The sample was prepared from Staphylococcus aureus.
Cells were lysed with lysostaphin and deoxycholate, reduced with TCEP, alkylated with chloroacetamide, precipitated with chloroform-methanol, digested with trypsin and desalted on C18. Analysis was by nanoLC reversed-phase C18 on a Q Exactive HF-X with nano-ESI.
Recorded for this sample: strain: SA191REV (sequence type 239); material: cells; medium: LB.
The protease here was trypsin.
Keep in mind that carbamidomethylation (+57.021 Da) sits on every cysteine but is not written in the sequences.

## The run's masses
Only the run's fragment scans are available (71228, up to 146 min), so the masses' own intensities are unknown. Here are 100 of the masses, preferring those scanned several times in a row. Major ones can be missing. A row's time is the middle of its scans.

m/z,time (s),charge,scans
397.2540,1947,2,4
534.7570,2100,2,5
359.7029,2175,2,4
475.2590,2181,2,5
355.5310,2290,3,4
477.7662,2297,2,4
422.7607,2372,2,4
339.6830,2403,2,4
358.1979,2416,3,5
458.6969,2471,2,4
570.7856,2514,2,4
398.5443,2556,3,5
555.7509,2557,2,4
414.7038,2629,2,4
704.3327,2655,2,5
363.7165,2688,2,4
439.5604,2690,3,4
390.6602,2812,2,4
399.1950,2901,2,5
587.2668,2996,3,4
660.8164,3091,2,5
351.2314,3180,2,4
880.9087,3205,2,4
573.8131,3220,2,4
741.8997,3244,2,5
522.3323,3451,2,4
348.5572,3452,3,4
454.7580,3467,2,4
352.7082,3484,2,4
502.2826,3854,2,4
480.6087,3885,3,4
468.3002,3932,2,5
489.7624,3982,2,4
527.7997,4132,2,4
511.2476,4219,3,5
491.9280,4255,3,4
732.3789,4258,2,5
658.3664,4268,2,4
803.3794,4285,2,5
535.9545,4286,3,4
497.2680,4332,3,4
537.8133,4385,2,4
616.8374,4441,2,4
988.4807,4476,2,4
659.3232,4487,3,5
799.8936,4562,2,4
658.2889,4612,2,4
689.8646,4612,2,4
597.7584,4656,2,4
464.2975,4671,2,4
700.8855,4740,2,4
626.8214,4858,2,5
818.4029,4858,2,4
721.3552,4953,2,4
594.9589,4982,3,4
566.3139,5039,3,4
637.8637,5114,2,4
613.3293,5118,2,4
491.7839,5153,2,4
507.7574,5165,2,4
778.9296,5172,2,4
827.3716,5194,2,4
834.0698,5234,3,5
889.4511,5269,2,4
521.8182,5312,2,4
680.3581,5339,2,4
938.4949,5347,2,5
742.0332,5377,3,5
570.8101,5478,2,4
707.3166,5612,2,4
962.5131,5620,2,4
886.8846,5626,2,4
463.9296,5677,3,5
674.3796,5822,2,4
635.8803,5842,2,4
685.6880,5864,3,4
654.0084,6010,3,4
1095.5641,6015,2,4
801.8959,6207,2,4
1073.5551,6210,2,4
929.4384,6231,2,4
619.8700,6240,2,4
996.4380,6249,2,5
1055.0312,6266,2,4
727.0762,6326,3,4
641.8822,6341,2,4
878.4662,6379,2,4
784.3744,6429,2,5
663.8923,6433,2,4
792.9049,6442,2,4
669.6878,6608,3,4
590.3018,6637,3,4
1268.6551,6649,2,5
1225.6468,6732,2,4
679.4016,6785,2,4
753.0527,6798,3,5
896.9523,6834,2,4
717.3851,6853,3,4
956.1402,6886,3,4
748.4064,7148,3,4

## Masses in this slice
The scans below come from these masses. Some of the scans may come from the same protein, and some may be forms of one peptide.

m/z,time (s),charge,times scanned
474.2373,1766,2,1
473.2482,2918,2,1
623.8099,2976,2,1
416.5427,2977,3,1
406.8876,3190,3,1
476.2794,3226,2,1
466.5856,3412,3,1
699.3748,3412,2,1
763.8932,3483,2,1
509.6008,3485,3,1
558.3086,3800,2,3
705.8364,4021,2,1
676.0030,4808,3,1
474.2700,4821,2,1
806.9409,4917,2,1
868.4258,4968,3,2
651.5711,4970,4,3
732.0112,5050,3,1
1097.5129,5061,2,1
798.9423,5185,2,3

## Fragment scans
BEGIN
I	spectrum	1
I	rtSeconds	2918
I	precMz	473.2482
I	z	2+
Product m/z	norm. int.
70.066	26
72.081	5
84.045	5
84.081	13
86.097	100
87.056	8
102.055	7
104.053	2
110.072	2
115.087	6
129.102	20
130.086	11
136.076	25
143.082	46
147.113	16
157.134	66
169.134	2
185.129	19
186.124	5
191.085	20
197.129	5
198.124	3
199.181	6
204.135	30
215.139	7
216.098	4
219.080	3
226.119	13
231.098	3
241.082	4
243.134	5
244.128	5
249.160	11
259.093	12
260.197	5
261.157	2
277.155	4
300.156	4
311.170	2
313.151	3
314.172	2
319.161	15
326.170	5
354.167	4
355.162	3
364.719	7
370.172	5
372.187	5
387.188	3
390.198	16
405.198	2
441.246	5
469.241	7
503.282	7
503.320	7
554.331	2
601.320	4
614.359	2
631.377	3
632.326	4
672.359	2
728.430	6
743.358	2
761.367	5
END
Proposed peptide: ALEEIADGK
Conf.: confident, 99%
Protein: DNA-directed RNA polymerase subunit omega (rpoZ, P66725)
Ions assigned: 84.045 = imm. E-H2O | 84.081 = imm. K-NH3 | 86.097 = imm. L/I | 102.055 = imm. E | 129.102 = y1-H2O | 130.086 = y1-NH3 | 147.113 = y1 | 157.134 = a2 | 185.129 = b2 | 186.124 = y2-H2O | 204.135 = y2 | 215.139 = int. LE-CO | 231.098 = int. EE-CO | 241.082 = int. EE-H2O | 243.134 = int. LE | 259.093 = int. EE | 300.156 = int. IAD | 314.172 = b3 | 319.161 = y3 | 372.187 = y4-H2O | 390.198 = y4 | 503.282 = y5 | 632.326 = y6 | 743.358 = y7-H2O | 761.367 = y7

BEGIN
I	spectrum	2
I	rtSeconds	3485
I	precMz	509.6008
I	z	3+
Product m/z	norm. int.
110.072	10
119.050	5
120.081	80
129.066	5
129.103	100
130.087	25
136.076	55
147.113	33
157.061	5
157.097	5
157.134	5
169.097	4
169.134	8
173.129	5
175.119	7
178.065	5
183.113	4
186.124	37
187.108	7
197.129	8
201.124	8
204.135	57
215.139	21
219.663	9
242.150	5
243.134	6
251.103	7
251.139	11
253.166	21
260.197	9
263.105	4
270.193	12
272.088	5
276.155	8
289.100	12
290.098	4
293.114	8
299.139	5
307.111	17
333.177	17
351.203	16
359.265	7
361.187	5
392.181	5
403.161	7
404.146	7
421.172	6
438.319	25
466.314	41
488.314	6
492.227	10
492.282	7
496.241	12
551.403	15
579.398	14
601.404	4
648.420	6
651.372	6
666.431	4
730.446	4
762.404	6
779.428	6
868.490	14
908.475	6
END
Proposed peptide: IRPVISSDYYGKE
Conf.: confident, 99%
Protein: DNA-directed RNA polymerase subunit omega (rpoZ, P66725)
Ions assigned: 136.076 = imm. Y | 175.119 = b3-H2O^2+ | 253.166 = b2-NH3 | 270.193 = b2 | 272.088 = int. SSD-H2O | 276.155 = y2 | 290.098 = int. SSD | 333.177 = y3 | 438.319 = a4 | 466.314 = b4 | 496.241 = y4 | 551.403 = a5 | 579.398 = b5 | 648.420 = b6-H2O | 666.431 = b6 | 868.490 = b8

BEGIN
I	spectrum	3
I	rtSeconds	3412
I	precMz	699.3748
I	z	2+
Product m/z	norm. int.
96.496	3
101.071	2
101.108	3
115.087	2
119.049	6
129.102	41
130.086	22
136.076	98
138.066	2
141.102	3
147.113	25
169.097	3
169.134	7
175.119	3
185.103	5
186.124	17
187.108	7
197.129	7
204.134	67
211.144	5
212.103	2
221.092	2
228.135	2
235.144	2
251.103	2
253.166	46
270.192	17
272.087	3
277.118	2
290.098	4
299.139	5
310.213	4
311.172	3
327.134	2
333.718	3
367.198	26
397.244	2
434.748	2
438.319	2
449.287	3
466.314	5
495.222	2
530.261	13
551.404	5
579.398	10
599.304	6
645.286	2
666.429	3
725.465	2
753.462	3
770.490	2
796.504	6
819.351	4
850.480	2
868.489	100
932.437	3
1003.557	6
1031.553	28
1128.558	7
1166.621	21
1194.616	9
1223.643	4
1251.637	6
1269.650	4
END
Compared with scan 2, this peptide measures about 129.05 Da lighter. The peaks in common include scan 2's b2, b4, b5, b6 and b8. Shifted by that mass: that scan's y2 to 147.113 (y1 here), y3 to 204.134 (y2 here), y4 to 367.198 (y3 here).
Proposed peptide: IRPVISSDYYGK
Conf.: confident, 99%
Protein: DNA-directed RNA polymerase subunit omega (rpoZ, P66725)
Ions assigned: 101.108 = imm. K | 129.102 = y1-H2O | 130.086 = y1-NH3 | 136.076 = imm. Y | 147.113 = y1 | 169.134 = int. PV-CO | 186.124 = y2-H2O | 187.108 = y2-NH3 | 197.129 = int. PV | 204.134 = y2 | 221.092 = int. YG | 253.166 = b2-NH3 | 270.192 = b2 | 272.087 = int. SSD-H2O | 290.098 = int. SSD | 299.139 = int. YY-CO | 310.213 = int. PVI | 327.134 = int. YY | 333.718 = b6^2+ | 367.198 = y3 | 397.244 = int. PVIS | 434.748 = b8^2+ | 438.319 = a4 | 449.287 = b4-NH3 | 466.314 = b4 | 530.261 = y4 | 551.404 = a5 | 579.398 = b5 | 599.304 = int. PVISSD | 645.286 = y5 | 666.429 = b6 | 725.465 = a7 | 753.462 = b7 | 819.351 = y7 | 850.480 = b8-H2O | 868.489 = b8 | 932.437 = y8 | 1003.557 = a9 | 1031.553 = b9 | 1128.558 = y10 | 1166.621 = a10 | 1194.616 = b10 | 1223.643 = a11 | 1251.637 = b11

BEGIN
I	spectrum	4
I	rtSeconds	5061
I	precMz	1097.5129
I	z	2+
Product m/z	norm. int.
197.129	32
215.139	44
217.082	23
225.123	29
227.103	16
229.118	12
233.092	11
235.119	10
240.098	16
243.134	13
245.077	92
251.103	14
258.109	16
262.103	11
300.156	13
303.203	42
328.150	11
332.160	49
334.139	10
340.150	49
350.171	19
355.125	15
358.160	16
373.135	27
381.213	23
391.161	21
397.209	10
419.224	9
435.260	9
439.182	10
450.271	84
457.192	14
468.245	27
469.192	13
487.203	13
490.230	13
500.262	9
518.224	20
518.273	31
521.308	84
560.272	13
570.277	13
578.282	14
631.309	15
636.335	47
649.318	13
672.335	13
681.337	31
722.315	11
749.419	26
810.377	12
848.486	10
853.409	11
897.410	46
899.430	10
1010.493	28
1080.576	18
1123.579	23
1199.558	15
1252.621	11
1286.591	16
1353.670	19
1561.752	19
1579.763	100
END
Proposed peptide: EIDEQPETELLSEYHSFK
Conf.: confident, 99%
Protein: DNA-directed RNA polymerase subunit omega (rpoZ, P66725)
Ions assigned: 215.139 = a2 | 225.123 = b2-H2O | 243.134 = b2 | 328.150 = int. PET | 340.150 = b3-H2O | 355.125 = int. DEQ-H2O | 358.160 = b3 | 373.135 = int. DEQ | 381.213 = y3 | 457.192 = int. PETE | 469.192 = b4-H2O | 487.203 = b4 | 500.262 = y4-H2O | 518.273 = y4 | 570.277 = int. PETEL | 681.337 = y5 | 810.377 = y6 | 897.410 = y7 | 1010.493 = y8 | 1123.579 = y9 | 1252.621 = y10 | 1353.670 = y11 | 1561.752 = y13-H2O | 1579.763 = y13

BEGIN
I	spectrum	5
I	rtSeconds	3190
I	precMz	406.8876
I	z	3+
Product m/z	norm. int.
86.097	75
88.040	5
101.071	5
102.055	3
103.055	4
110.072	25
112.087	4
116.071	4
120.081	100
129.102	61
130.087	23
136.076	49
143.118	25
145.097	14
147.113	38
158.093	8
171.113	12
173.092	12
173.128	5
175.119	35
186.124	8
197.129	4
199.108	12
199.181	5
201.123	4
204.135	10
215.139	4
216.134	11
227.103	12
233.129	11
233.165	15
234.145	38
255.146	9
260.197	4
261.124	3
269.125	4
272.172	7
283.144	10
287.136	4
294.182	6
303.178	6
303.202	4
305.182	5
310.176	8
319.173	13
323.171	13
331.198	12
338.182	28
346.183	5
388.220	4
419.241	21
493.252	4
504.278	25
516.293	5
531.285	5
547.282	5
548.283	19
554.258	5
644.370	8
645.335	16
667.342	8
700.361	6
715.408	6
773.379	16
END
Proposed peptide: TTKQWQAIDK
Conf.: unlikely, 35%
Protein: NADPH-dependent assimilatory sulfite reductase hemoprotein subunit (CV021_00865, A0A7Z1N7T4), if the peptide is right
Ions assigned: 86.097 = imm. L/I | 88.040 = imm. D | 101.071 = imm. Q | 129.102 = y1-H2O | 130.087 = y1-NH3 | 147.113 = y1 | 303.202 = a3 | 323.171 = b5^2+ | 331.198 = b3 | 645.335 = b5

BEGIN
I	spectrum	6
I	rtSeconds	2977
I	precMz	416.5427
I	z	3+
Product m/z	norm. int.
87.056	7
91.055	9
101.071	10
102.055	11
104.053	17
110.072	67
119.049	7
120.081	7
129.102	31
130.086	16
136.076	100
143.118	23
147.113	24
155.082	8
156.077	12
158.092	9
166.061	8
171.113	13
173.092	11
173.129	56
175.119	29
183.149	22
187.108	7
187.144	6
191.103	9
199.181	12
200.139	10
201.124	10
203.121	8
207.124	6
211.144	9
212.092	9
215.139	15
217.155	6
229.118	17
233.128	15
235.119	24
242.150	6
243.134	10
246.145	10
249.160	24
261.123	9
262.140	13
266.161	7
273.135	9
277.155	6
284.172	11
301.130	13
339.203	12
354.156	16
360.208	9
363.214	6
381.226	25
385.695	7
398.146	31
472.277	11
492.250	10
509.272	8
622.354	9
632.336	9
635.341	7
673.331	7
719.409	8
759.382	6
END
Proposed peptide: YIEAPYEPHK isolated at M+1
Conf.: probable, 95%
Protein: Epoxyqueuosine reductase QueH (queH, A0A0H3JUG6)
Ions assigned: 102.055 = imm. E | 110.072 = imm. H | 129.102 = y1-H2O | 130.086 = y1-NH3 | 136.076 = imm. Y | 147.113 = y1 | 249.160 = a2 | 266.161 = y2-H2O | 277.155 = b2 | 284.172 = y2 | 363.214 = y3-H2O | 381.226 = y3 | 385.695 = y6^2+ | 673.331 = y5

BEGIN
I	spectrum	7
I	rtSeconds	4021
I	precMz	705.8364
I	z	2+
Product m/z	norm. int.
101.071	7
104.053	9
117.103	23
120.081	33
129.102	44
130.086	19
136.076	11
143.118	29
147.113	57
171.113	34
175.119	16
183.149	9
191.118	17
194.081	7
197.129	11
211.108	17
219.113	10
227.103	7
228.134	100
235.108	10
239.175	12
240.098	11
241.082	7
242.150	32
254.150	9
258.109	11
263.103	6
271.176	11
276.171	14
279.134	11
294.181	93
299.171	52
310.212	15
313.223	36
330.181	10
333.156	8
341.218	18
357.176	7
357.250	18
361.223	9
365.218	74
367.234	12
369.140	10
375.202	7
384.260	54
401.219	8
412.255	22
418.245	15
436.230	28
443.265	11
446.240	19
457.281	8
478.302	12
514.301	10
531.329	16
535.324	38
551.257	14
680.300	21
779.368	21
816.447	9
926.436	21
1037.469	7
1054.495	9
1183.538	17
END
Proposed peptide: VQEQFVEDFNR
Conf.: confident, 99%
Protein: Epoxyqueuosine reductase QueH (queH, A0A0H3JUG6)
Ions assigned: 101.071 = imm. Q | 120.081 = imm. F | 175.119 = y1 | 211.108 = b2-NH3 | 228.134 = b2 | 357.176 = b3 | 375.202 = int. QFV | 436.230 = y3 | 551.257 = y4 | 680.300 = y5 | 779.368 = y6 | 926.436 = y7 | 1037.469 = y8-NH3 | 1054.495 = y8 | 1183.538 = y9

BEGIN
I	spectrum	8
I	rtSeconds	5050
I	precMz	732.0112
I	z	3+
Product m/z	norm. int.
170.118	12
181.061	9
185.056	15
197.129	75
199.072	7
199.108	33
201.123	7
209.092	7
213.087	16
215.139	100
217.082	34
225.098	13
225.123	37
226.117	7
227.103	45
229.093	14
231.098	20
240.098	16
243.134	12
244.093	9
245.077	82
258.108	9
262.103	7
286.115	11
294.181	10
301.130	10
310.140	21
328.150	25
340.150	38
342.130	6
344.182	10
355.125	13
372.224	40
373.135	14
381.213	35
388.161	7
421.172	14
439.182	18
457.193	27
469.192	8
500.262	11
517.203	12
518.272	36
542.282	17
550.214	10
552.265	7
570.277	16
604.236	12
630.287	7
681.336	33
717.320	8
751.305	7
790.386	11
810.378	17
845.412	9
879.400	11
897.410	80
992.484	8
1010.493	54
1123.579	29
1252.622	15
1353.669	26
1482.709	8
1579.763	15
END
The same neutral mass as scan 4, at another charge and at about the same time. Recurring here: scan 4's y5, y6, y7, y8, y9, y10, y11 and y13.
Proposed peptide: EIDEQPETELLSEYHSFK
Conf.: confident, 99%
Protein: DNA-directed RNA polymerase subunit omega (rpoZ, P66725)
Ions assigned: 199.072 = int. SE-H2O | 199.108 = int. PE-CO | 201.123 = int. LS | 209.092 = int. PE-H2O | 213.087 = int. ET-H2O | 215.139 = a2 | 217.082 = int. SE | 225.098 = int. HS | 225.123 = b2-H2O | 226.117 = int. QP | 227.103 = int. PE | 231.098 = int. ET | 240.098 = int. EQ-H2O | 243.134 = b2 | 245.077 = int. DE | 258.108 = int. EQ | 294.181 = y2 | 301.130 = int. YH | 310.140 = int. PET-H2O | 328.150 = int. PET | 340.150 = b3-H2O | 344.182 = int. TEL | 355.125 = int. DEQ-H2O | 373.135 = int. DEQ | 381.213 = y3 | 388.161 = int. YHS | 457.193 = int. PETE | 469.192 = b4-H2O | 500.262 = y4-H2O | 517.203 = int. SEYH | 518.272 = y4 | 570.277 = int. PETEL | 681.336 = y5 | 790.386 = y13^2+ | 810.378 = y6 | 845.412 = y14-H2O^2+ | 879.400 = y7-H2O | 897.410 = y7 | 992.484 = y8-H2O | 1010.493 = y8 | 1123.579 = y9 | 1252.622 = y10 | 1353.669 = y11 | 1482.709 = y12 | 1579.763 = y13

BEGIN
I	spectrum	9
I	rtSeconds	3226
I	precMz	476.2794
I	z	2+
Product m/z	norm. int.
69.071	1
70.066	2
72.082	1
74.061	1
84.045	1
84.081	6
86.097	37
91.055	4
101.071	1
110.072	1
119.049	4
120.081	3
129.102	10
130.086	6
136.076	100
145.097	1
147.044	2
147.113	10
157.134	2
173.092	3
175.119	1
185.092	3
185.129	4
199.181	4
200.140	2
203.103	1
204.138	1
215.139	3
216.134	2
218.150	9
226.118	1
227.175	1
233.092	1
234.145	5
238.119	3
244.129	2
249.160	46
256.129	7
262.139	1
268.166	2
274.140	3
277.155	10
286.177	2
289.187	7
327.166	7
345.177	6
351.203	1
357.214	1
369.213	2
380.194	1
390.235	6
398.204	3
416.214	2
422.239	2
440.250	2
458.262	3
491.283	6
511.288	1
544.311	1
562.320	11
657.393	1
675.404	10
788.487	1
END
Proposed peptide: YLIATTAAK
Conf.: confident, 99%
Protein: DNA-directed RNA polymerase subunit omega (rpoZ, P66725)
Ions assigned: 74.061 = imm. T | 84.081 = imm. K-NH3 | 86.097 = imm. L/I | 129.102 = y1-H2O | 130.086 = y1-NH3 | 136.076 = imm. Y | 145.097 = int. AT-CO | 147.113 = y1 | 157.134 = int. IA-CO | 173.092 = int. AT | 185.092 = int. TT-H2O | 185.129 = int. IA | 199.181 = int. LI-CO | 200.140 = y2-H2O | 203.103 = int. TT | 218.150 = y2 | 226.118 = int. TAA-H2O | 227.175 = int. LI | 244.129 = int. TAA | 249.160 = a2 | 256.129 = int. ATT-H2O | 268.166 = int. IAT-H2O | 274.140 = int. ATT | 277.155 = b2 | 286.177 = int. IAT | 289.187 = y3 | 345.177 = int. ATTA | 390.235 = b3 | 491.283 = y5 | 544.311 = b5-H2O | 562.320 = b5 | 657.393 = y7-H2O | 675.404 = y7 | 788.487 = y8

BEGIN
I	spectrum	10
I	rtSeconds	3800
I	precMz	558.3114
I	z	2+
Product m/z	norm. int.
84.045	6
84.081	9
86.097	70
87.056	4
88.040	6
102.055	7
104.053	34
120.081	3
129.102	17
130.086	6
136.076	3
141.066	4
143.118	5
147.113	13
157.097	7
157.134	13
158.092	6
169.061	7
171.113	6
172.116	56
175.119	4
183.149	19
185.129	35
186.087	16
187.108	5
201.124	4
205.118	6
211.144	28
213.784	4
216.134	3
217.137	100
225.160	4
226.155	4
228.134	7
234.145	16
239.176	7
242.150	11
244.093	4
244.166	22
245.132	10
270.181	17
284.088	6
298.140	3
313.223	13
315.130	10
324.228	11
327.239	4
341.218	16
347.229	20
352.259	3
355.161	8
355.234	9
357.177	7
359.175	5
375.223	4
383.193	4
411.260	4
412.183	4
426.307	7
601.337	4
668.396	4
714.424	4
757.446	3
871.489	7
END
Proposed peptide: MINAEPIISK
Conf.: confident, 99%
Protein: Epoxyqueuosine reductase QueH (queH, A0A0H3JUG6)
Ions assigned: 84.045 = imm. E-H2O | 84.081 = imm. K-NH3 | 86.097 = imm. L/I | 87.056 = imm. N | 102.055 = imm. E | 104.053 = imm. M | 129.102 = y1-H2O | 130.086 = y1-NH3 | 147.113 = y1 | 158.092 = int. NA-CO | 183.149 = int. PI-CO | 186.087 = int. NA | 201.124 = int. IS | 211.144 = int. PI | 216.134 = y2-H2O | 217.137 = a2 | 228.134 = int. IN | 234.145 = y2 | 245.132 = b2 | 270.181 = y5-H2O^2+ | 298.140 = int. AEP | 315.130 = int. NAE | 324.228 = int. PII | 347.229 = y3 | 359.175 = b3 | 411.260 = int. PIIS | 412.183 = int. NAEP | 668.396 = y6-H2O | 757.446 = y7 | 871.489 = y8

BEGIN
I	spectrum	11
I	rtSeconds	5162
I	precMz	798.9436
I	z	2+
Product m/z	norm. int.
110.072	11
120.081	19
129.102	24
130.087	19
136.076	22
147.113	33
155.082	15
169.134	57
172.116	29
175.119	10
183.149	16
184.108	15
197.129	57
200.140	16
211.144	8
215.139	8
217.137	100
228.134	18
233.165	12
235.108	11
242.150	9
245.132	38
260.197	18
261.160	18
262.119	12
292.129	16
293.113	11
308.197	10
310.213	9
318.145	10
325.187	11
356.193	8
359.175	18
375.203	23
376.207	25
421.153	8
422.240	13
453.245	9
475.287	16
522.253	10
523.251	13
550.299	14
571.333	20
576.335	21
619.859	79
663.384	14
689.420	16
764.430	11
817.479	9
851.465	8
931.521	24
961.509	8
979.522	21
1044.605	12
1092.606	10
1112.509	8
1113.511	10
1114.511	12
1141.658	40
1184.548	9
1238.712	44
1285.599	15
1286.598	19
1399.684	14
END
Proposed peptide: MLNPPLNQLTSQIK
Conf.: confident, 99%
Protein: DNA-directed RNA polymerase subunit omega (rpoZ, P66725)
Ions assigned: 129.102 = y1-H2O | 130.087 = y1-NH3 | 147.113 = y1 | 183.149 = int. PL-CO | 197.129 = int. LT-H2O | 200.140 = int. LN-CO | 211.144 = int. PL | 215.139 = int. LT | 217.137 = a2 | 228.134 = int. LN | 242.150 = int. QL | 245.132 = b2 | 260.197 = y2 | 308.197 = int. PPL | 325.187 = int. LNP | 356.193 = int. LNQ | 359.175 = b3 | 422.240 = int. LNPP | 453.245 = int. PLNQ | 475.287 = y4 | 550.299 = int. PPLNQ | 571.333 = y10^2+ | 576.335 = y5 | 619.859 = y11^2+ | 663.384 = int. PPLNQL | 689.420 = y6 | 817.479 = y7 | 931.521 = y8 | 1044.605 = y9 | 1141.658 = y10 | 1238.712 = y11

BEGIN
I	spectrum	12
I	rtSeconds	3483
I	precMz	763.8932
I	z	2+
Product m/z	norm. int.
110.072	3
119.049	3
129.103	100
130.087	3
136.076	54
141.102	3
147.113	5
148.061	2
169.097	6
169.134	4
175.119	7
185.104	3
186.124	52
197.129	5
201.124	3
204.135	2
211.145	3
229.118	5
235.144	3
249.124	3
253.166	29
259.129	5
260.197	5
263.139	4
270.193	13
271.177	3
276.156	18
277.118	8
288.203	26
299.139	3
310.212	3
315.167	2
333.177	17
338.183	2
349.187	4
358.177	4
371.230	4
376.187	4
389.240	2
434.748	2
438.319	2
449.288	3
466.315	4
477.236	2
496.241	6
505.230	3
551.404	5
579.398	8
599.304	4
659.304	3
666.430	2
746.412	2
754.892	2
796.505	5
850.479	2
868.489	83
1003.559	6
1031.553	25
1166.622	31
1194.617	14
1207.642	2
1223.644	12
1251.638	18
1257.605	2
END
Same neutral mass as scan 2, at another charge and at about the same time. The peaks in common include scan 2's b2, b4, b5, b6, b8, y2, y3 and y4.
Proposed peptide: IRPVISSDYYGKE
Conf.: confident, 99%
Protein: DNA-directed RNA polymerase subunit omega (rpoZ, P66725)
Ions assigned: 136.076 = imm. Y | 148.061 = y1 | 169.134 = int. PV-CO | 186.124 = int. GK | 197.129 = int. PV | 201.124 = int. IS | 253.166 = b2-NH3 | 259.129 = y2-NH3 | 270.193 = b2 | 276.156 = y2 | 310.212 = int. PVI | 315.167 = y3-H2O | 333.177 = y3 | 349.187 = int. YGK | 434.748 = b8^2+ | 438.319 = a4 | 449.288 = b4-NH3 | 466.315 = b4 | 496.241 = y4 | 551.404 = a5 | 579.398 = b5 | 599.304 = int. PVISSD | 659.304 = y5 | 666.430 = b6 | 754.892 = precursor-H2O^2+ | 850.479 = b8-H2O | 868.489 = b8 | 1003.559 = a9 | 1031.553 = b9 | 1166.622 = a10 | 1194.617 = b10 | 1223.644 = a11 | 1251.638 = b11 | 1257.605 = y11

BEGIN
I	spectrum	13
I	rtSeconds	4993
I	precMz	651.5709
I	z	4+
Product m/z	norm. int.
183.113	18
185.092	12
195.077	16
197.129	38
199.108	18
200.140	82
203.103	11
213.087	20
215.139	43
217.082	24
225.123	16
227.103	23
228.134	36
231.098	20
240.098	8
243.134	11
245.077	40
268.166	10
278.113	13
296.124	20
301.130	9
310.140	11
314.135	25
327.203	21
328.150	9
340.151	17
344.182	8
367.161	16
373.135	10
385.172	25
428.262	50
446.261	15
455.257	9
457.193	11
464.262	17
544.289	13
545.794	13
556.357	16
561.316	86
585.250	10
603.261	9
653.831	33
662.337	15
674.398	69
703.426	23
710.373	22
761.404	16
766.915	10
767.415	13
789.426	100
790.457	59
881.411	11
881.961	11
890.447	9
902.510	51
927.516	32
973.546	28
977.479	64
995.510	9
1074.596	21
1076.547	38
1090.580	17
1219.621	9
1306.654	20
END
Relative to scan 8, the neutral mass is about 409.24 Da heavier. The peaks in common include scan 8's b2. Moved by the same mass: that scan's y2 to 703.426 (y6 here), y3 to 790.457 (y7 here), y4 to 927.516 (y8 here), y5 to 1090.580 (y9 here), y6 to 1219.621 (y10 here).
Proposed peptide: EIDEQPETELLSEYHSFKPVGR
Conf.: confident, 99%
Protein: DNA-directed RNA polymerase subunit omega (rpoZ, P66725)
Ions assigned: 215.139 = a2 | 225.123 = b2-H2O | 243.134 = b2 | 310.140 = int. PET-H2O | 328.150 = int. PET | 340.151 = b3-H2O | 344.182 = int. TEL | 373.135 = int. DEQ | 428.262 = y4 | 455.257 = y8-H2O^2+ | 457.193 = int. PETE | 464.262 = y8^2+ | 545.794 = y9^2+ | 556.357 = y5 | 653.831 = y11^2+ | 703.426 = y6 | 710.373 = y12^2+ | 766.915 = y13^2+ | 767.415 = y13^2+ M+1 | 790.457 = y7 | 881.961 = y15^2+ | 927.516 = y8 | 1090.580 = y9 | 1219.621 = y10 | 1306.654 = y11
Further peaks fit a co-eluting peptide: NLVSEVTDAVEK/2 at m/z 652.34, with 228.134 = b2 | 327.203 = b3 | 446.261 = y4 | 662.337 = y6 | 761.404 = y7 | 890.447 = y8 | 977.479 = y9 | 1076.547 = y10

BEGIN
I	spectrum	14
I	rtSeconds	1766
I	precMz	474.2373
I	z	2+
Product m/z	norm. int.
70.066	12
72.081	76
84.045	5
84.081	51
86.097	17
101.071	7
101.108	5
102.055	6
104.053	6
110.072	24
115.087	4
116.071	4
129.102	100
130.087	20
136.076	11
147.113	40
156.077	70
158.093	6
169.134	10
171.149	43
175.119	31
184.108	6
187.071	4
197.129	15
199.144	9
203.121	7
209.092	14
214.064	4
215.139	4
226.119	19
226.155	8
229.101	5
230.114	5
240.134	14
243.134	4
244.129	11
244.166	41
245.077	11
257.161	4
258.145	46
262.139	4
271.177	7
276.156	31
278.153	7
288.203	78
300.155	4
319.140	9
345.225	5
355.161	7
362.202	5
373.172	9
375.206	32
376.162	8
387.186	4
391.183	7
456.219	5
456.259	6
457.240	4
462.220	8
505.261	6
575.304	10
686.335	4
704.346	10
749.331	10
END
Proposed peptide: DKELADEK
Conf.: confident, 99%
Protein: Epoxyqueuosine reductase QueH (queH, A0A0H3JUG6)
Ions assigned: 84.045 = imm. E-H2O | 84.081 = imm. K-NH3 | 86.097 = imm. L/I | 101.108 = imm. K | 102.055 = imm. E | 129.102 = y1-H2O | 130.087 = y1-NH3 | 147.113 = y1 | 226.119 = b2-H2O | 244.129 = b2 | 258.145 = y2-H2O | 276.156 = y2 | 300.155 = int. LAD | 355.161 = b3-H2O | 373.172 = b3 | 391.183 = y3 | 462.220 = y4 | 575.304 = y5 | 686.335 = y6-H2O | 704.346 = y6

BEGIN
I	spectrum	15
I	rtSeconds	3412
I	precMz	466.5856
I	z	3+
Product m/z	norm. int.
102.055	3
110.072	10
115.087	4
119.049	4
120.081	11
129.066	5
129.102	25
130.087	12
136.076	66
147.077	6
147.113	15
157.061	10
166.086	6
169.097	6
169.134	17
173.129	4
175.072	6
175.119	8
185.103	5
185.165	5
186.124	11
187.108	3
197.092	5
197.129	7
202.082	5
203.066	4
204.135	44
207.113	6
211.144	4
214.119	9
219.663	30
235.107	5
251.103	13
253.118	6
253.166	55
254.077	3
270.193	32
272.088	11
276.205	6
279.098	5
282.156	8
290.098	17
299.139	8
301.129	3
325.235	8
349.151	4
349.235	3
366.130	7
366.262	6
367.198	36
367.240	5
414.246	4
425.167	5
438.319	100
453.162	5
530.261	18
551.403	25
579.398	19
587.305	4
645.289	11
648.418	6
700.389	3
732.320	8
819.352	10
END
The same neutral mass as scan 3, at another charge and at about the same time. The peaks in common include that scan's b2, b5, y1, y2, y3, y4, y5 and y7.
Proposed peptide: IRPVISSDYYGK
Conf.: confident, 99%
Protein: DNA-directed RNA polymerase subunit omega (rpoZ, P66725)
Ions assigned: 129.102 = y1-H2O | 130.087 = y1-NH3 | 136.076 = imm. Y | 147.077 = int. SS-CO | 147.113 = y1 | 157.061 = int. SS-H2O | 169.134 = int. PV-CO | 175.072 = int. SS | 175.119 = b3-H2O^2+ | 186.124 = y2-H2O | 187.108 = y2-NH3 | 197.129 = int. PV | 203.066 = int. SD | 204.135 = y2 | 251.103 = int. DY-CO | 253.166 = b2-NH3 | 270.193 = b2 | 272.088 = int. SSD-H2O | 279.098 = int. DY | 290.098 = int. SSD | 349.235 = b3-H2O | 366.130 = int. SDY | 367.198 = y3 | 453.162 = int. SSDY | 530.261 = y4 | 551.403 = a5 | 579.398 = b5 | 645.289 = y5 | 648.418 = b6-H2O | 732.320 = y6 | 819.352 = y7

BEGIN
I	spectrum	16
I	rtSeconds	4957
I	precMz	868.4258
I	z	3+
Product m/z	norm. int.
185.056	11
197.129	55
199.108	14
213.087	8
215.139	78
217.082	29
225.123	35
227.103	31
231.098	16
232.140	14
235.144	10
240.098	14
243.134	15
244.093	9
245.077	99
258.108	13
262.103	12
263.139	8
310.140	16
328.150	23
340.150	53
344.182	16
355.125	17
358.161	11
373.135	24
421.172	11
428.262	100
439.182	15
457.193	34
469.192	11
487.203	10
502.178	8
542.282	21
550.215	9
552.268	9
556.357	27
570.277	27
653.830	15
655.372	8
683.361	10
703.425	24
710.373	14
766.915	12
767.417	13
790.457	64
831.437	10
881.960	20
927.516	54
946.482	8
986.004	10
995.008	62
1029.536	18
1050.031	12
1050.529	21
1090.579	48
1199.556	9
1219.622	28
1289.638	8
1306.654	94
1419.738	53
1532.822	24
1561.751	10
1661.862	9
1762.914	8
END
The same neutral mass as scan 13, at another charge. Shared peaks include scan 13's y8, y9, y10, y11, y11^2+, y12^2+, y13^2+ and y15^2+.
Proposed peptide: EIDEQPETELLSEYHSFKPVGR
Conf.: confident, 99%
Protein: DNA-directed RNA polymerase subunit omega (rpoZ, P66725)
Ions assigned: 197.129 = int. PV | 199.108 = int. PE-CO | 213.087 = int. ET-H2O | 215.139 = a2 | 217.082 = int. SE | 225.123 = b2-H2O | 227.103 = int. PE | 231.098 = int. ET | 232.140 = y2 | 240.098 = int. EQ-H2O | 243.134 = b2 | 245.077 = int. DE | 258.108 = int. EQ | 310.140 = int. PET-H2O | 328.150 = int. PET | 340.150 = b3-H2O | 344.182 = int. TEL | 355.125 = int. DEQ-H2O | 358.161 = b3 | 373.135 = int. DEQ | 428.262 = y4 | 457.193 = int. PETE | 469.192 = b4-H2O | 487.203 = b4 | 556.357 = y5 | 570.277 = int. PETEL | 653.830 = y11^2+ | 683.361 = int. PETELL | 703.425 = y6 | 710.373 = y12^2+ | 766.915 = y13^2+ | 767.417 = y13^2+ M+1 | 790.457 = y7 | 831.437 = y14^2+ | 881.960 = y15^2+ | 927.516 = y8 | 946.482 = y16^2+ | 986.004 = y17-H2O^2+ | 995.008 = y17^2+ | 1050.031 = y18-H2O^2+ | 1050.529 = y18-NH3^2+ | 1090.579 = y9 | 1219.622 = y10 | 1289.638 = y11-NH3 | 1306.654 = y11 | 1419.738 = y12 | 1532.822 = y13 | 1661.862 = y14 | 1762.914 = y15

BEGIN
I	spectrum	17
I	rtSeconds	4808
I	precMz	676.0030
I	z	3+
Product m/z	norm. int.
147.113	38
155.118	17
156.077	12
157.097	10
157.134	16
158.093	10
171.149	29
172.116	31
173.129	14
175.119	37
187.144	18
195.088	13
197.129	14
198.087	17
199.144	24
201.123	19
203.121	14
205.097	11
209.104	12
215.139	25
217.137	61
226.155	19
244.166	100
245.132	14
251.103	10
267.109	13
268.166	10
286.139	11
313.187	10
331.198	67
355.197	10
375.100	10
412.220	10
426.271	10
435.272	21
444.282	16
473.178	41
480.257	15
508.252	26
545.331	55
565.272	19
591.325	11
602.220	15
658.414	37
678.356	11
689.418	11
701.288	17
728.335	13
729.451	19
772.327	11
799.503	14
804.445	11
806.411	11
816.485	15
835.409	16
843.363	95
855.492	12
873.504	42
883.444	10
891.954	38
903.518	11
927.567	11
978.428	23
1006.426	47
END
Proposed peptide: AAVEHGYDYFGSAITLSPK
Conf.: possible, 50%
Other possibilities: AAVEHGYDYFGSALTLSPK [possible, 50%]
Protein: Epoxyqueuosine reductase QueH (queH, A0A0H3JUG6)
Ions assigned for the leading candidate: 147.113 = y1 | 157.097 = y3-H2O^2+ | 173.129 = int. LS-CO | 187.144 = int. IT-CO | 195.088 = int. HG | 197.129 = int. IT-H2O | 201.123 = int. LS | 205.097 = int. FG | 215.139 = int. IT | 226.155 = y2-H2O | 244.166 = y2 | 267.109 = int. EH | 313.187 = y3-H2O | 331.198 = y3 | 426.271 = y4-H2O | 444.282 = y4 | 473.178 = int. HGYD | 480.257 = a5 | 508.252 = b5 | 545.331 = y5 | 565.272 = b6 | 658.414 = y6 | 728.335 = b7 | 729.451 = y7 | 816.485 = y8 | 843.363 = b8 | 855.492 = y9-H2O | 873.504 = y9 | 978.428 = a9 | 1006.426 = b9

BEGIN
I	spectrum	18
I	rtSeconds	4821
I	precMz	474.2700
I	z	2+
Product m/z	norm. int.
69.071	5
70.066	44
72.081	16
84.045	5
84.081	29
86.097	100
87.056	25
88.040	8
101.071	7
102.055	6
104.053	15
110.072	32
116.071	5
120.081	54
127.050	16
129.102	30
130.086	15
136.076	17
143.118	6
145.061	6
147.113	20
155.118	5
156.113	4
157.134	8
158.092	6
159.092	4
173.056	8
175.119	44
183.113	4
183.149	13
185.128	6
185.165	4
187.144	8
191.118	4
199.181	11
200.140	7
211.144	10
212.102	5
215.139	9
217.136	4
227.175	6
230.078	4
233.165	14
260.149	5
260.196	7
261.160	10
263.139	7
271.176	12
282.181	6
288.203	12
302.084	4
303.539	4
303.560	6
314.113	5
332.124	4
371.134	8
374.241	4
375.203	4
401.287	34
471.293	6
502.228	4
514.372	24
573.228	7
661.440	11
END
Proposed peptide: GDNFLLIR
Conf.: confident, 99%
Protein: NADPH-dependent assimilatory sulfite reductase hemoprotein subunit (CV021_00865, A0A7Z1N7T4)
Ions assigned: 86.097 = imm. L/I | 87.056 = imm. N | 88.040 = imm. D | 120.081 = imm. F | 145.061 = a2 | 158.092 = y1-NH3 | 173.056 = b2 | 175.119 = y1 | 271.176 = y2-NH3 | 288.203 = y2 | 375.203 = int. NFL | 401.287 = y3 | 514.372 = y4 | 661.440 = y5

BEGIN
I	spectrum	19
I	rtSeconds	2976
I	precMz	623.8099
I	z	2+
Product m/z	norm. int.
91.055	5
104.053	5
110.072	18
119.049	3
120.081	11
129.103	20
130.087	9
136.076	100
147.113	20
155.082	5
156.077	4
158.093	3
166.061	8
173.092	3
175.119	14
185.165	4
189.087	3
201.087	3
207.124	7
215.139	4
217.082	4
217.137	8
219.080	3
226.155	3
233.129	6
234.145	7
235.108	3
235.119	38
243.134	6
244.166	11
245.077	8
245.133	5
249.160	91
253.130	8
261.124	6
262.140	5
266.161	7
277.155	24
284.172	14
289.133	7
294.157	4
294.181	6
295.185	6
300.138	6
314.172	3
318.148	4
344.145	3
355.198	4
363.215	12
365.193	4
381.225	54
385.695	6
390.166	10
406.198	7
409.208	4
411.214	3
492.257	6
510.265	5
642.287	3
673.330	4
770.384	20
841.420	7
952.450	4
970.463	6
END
Proposed peptide: YIEAPYEPHK
Conf.: confident, 99%
Protein: Epoxyqueuosine reductase QueH (queH, A0A0H3JUG6)
Ions assigned: 110.072 = imm. H | 129.103 = y1-H2O | 130.087 = y1-NH3 | 136.076 = imm. Y | 147.113 = y1 | 173.092 = int. EA-CO | 201.087 = int. EA | 207.124 = int. PH-CO | 215.139 = int. IE-CO | 233.129 = int. PY-CO | 235.119 = int. PH | 243.134 = int. IE | 249.160 = a2 | 261.124 = int. PY | 266.161 = y2-H2O | 277.155 = b2 | 284.172 = y2 | 314.172 = int. IEA | 363.215 = y3-H2O | 381.225 = y3 | 385.695 = y6^2+ | 390.166 = int. PYE | 406.198 = b3 | 492.257 = y4-H2O | 510.265 = y4 | 673.330 = y5 | 770.384 = y6 | 841.420 = y7 | 952.450 = y8-H2O | 970.463 = y8

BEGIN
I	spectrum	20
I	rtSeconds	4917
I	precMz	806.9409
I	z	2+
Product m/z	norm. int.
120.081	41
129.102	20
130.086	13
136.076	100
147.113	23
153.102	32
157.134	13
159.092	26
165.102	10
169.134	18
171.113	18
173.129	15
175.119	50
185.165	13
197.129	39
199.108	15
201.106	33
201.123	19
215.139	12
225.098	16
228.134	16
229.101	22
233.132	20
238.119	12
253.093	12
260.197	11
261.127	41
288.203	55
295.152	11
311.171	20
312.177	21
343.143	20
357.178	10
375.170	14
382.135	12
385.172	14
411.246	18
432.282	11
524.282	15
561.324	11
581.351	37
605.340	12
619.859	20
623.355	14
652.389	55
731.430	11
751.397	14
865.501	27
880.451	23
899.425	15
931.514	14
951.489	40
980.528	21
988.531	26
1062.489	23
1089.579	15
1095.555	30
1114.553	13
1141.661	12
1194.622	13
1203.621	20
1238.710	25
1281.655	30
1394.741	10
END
Compared with scan 11, the neutral mass is about 15.99 Da heavier. The peaks in common include that scan's y1, y2, y8, y10, y11 and y11^2+. Moved by the same mass: that scan's b2 to 261.127, b3 to 375.170.
Proposed peptide: M[+15.9949]LNPPLNQLTSQIK
Conf.: probable, 90%
Protein: DNA-directed RNA polymerase subunit omega (rpoZ, P66725)
Ions assigned: 129.102 = y1-H2O | 130.086 = y1-NH3 | 147.113 = y1 | 197.129 = b2-CH4SO | 233.132 = a2 | 260.197 = y2 | 261.127 = b2 | 311.171 = b3-CH4SO | 375.170 = b3 | 619.859 = y11^2+ | 931.514 = y8 | 1141.661 = y10 | 1238.710 = y11

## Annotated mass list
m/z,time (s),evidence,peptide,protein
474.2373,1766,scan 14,DKELADEK,queH
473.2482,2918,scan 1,ALEEIADGK,rpoZ
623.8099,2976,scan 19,YIEAPYEPHK,queH
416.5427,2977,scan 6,YIEAPYEPHK isolated at M+1,queH
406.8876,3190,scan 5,TTKQWQAIDK (only a guess),"NADPH-dependent assimilatory sulfite reductase hemoprotein subunit (A0A7Z1N7T4), if the peptide is right"
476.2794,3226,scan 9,YLIATTAAK,rpoZ
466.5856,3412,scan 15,IRPVISSDYYGK,rpoZ
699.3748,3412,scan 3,IRPVISSDYYGK,rpoZ
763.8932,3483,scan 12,IRPVISSDYYGKE,rpoZ
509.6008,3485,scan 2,IRPVISSDYYGKE,rpoZ
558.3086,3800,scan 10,MINAEPIISK,queH
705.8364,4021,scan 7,VQEQFVEDFNR,queH
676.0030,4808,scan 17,AAVEHGYDYFGSAITLSPK (I or L uncertain),queH
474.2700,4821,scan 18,GDNFLLIR,NADPH-dependent assimilatory sulfite reductase hemoprotein subunit (A0A7Z1N7T4)
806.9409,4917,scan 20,M[+15.9949]LNPPLNQLTSQIK,rpoZ
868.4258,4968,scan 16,EIDEQPETELLSEYHSFKPVGR,rpoZ
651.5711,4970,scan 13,EIDEQPETELLSEYHSFKPVGR,rpoZ
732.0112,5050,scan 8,EIDEQPETELLSEYHSFK,rpoZ
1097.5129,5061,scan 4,EIDEQPETELLSEYHSFK,rpoZ
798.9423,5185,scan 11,MLNPPLNQLTSQIK,rpoZ

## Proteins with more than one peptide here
- Scans 1, 2, 3, 4, 8, 9, 11, 12, 13, 15, 16 and 20: 7 peptides of DNA-directed RNA polymerase subunit omega (rpoZ, P66725). These scans cover residues 1-14, 17-25 and 29-72 of its 72 residues.
- Scans 6, 7, 10, 14, 17 and 19: 5 peptides of Epoxyqueuosine reductase QueH (queH, A0A0H3JUG6). These scans cover residues 1-10, 82-92, 100-109, 116-123 and 143-161 of its 240 residues.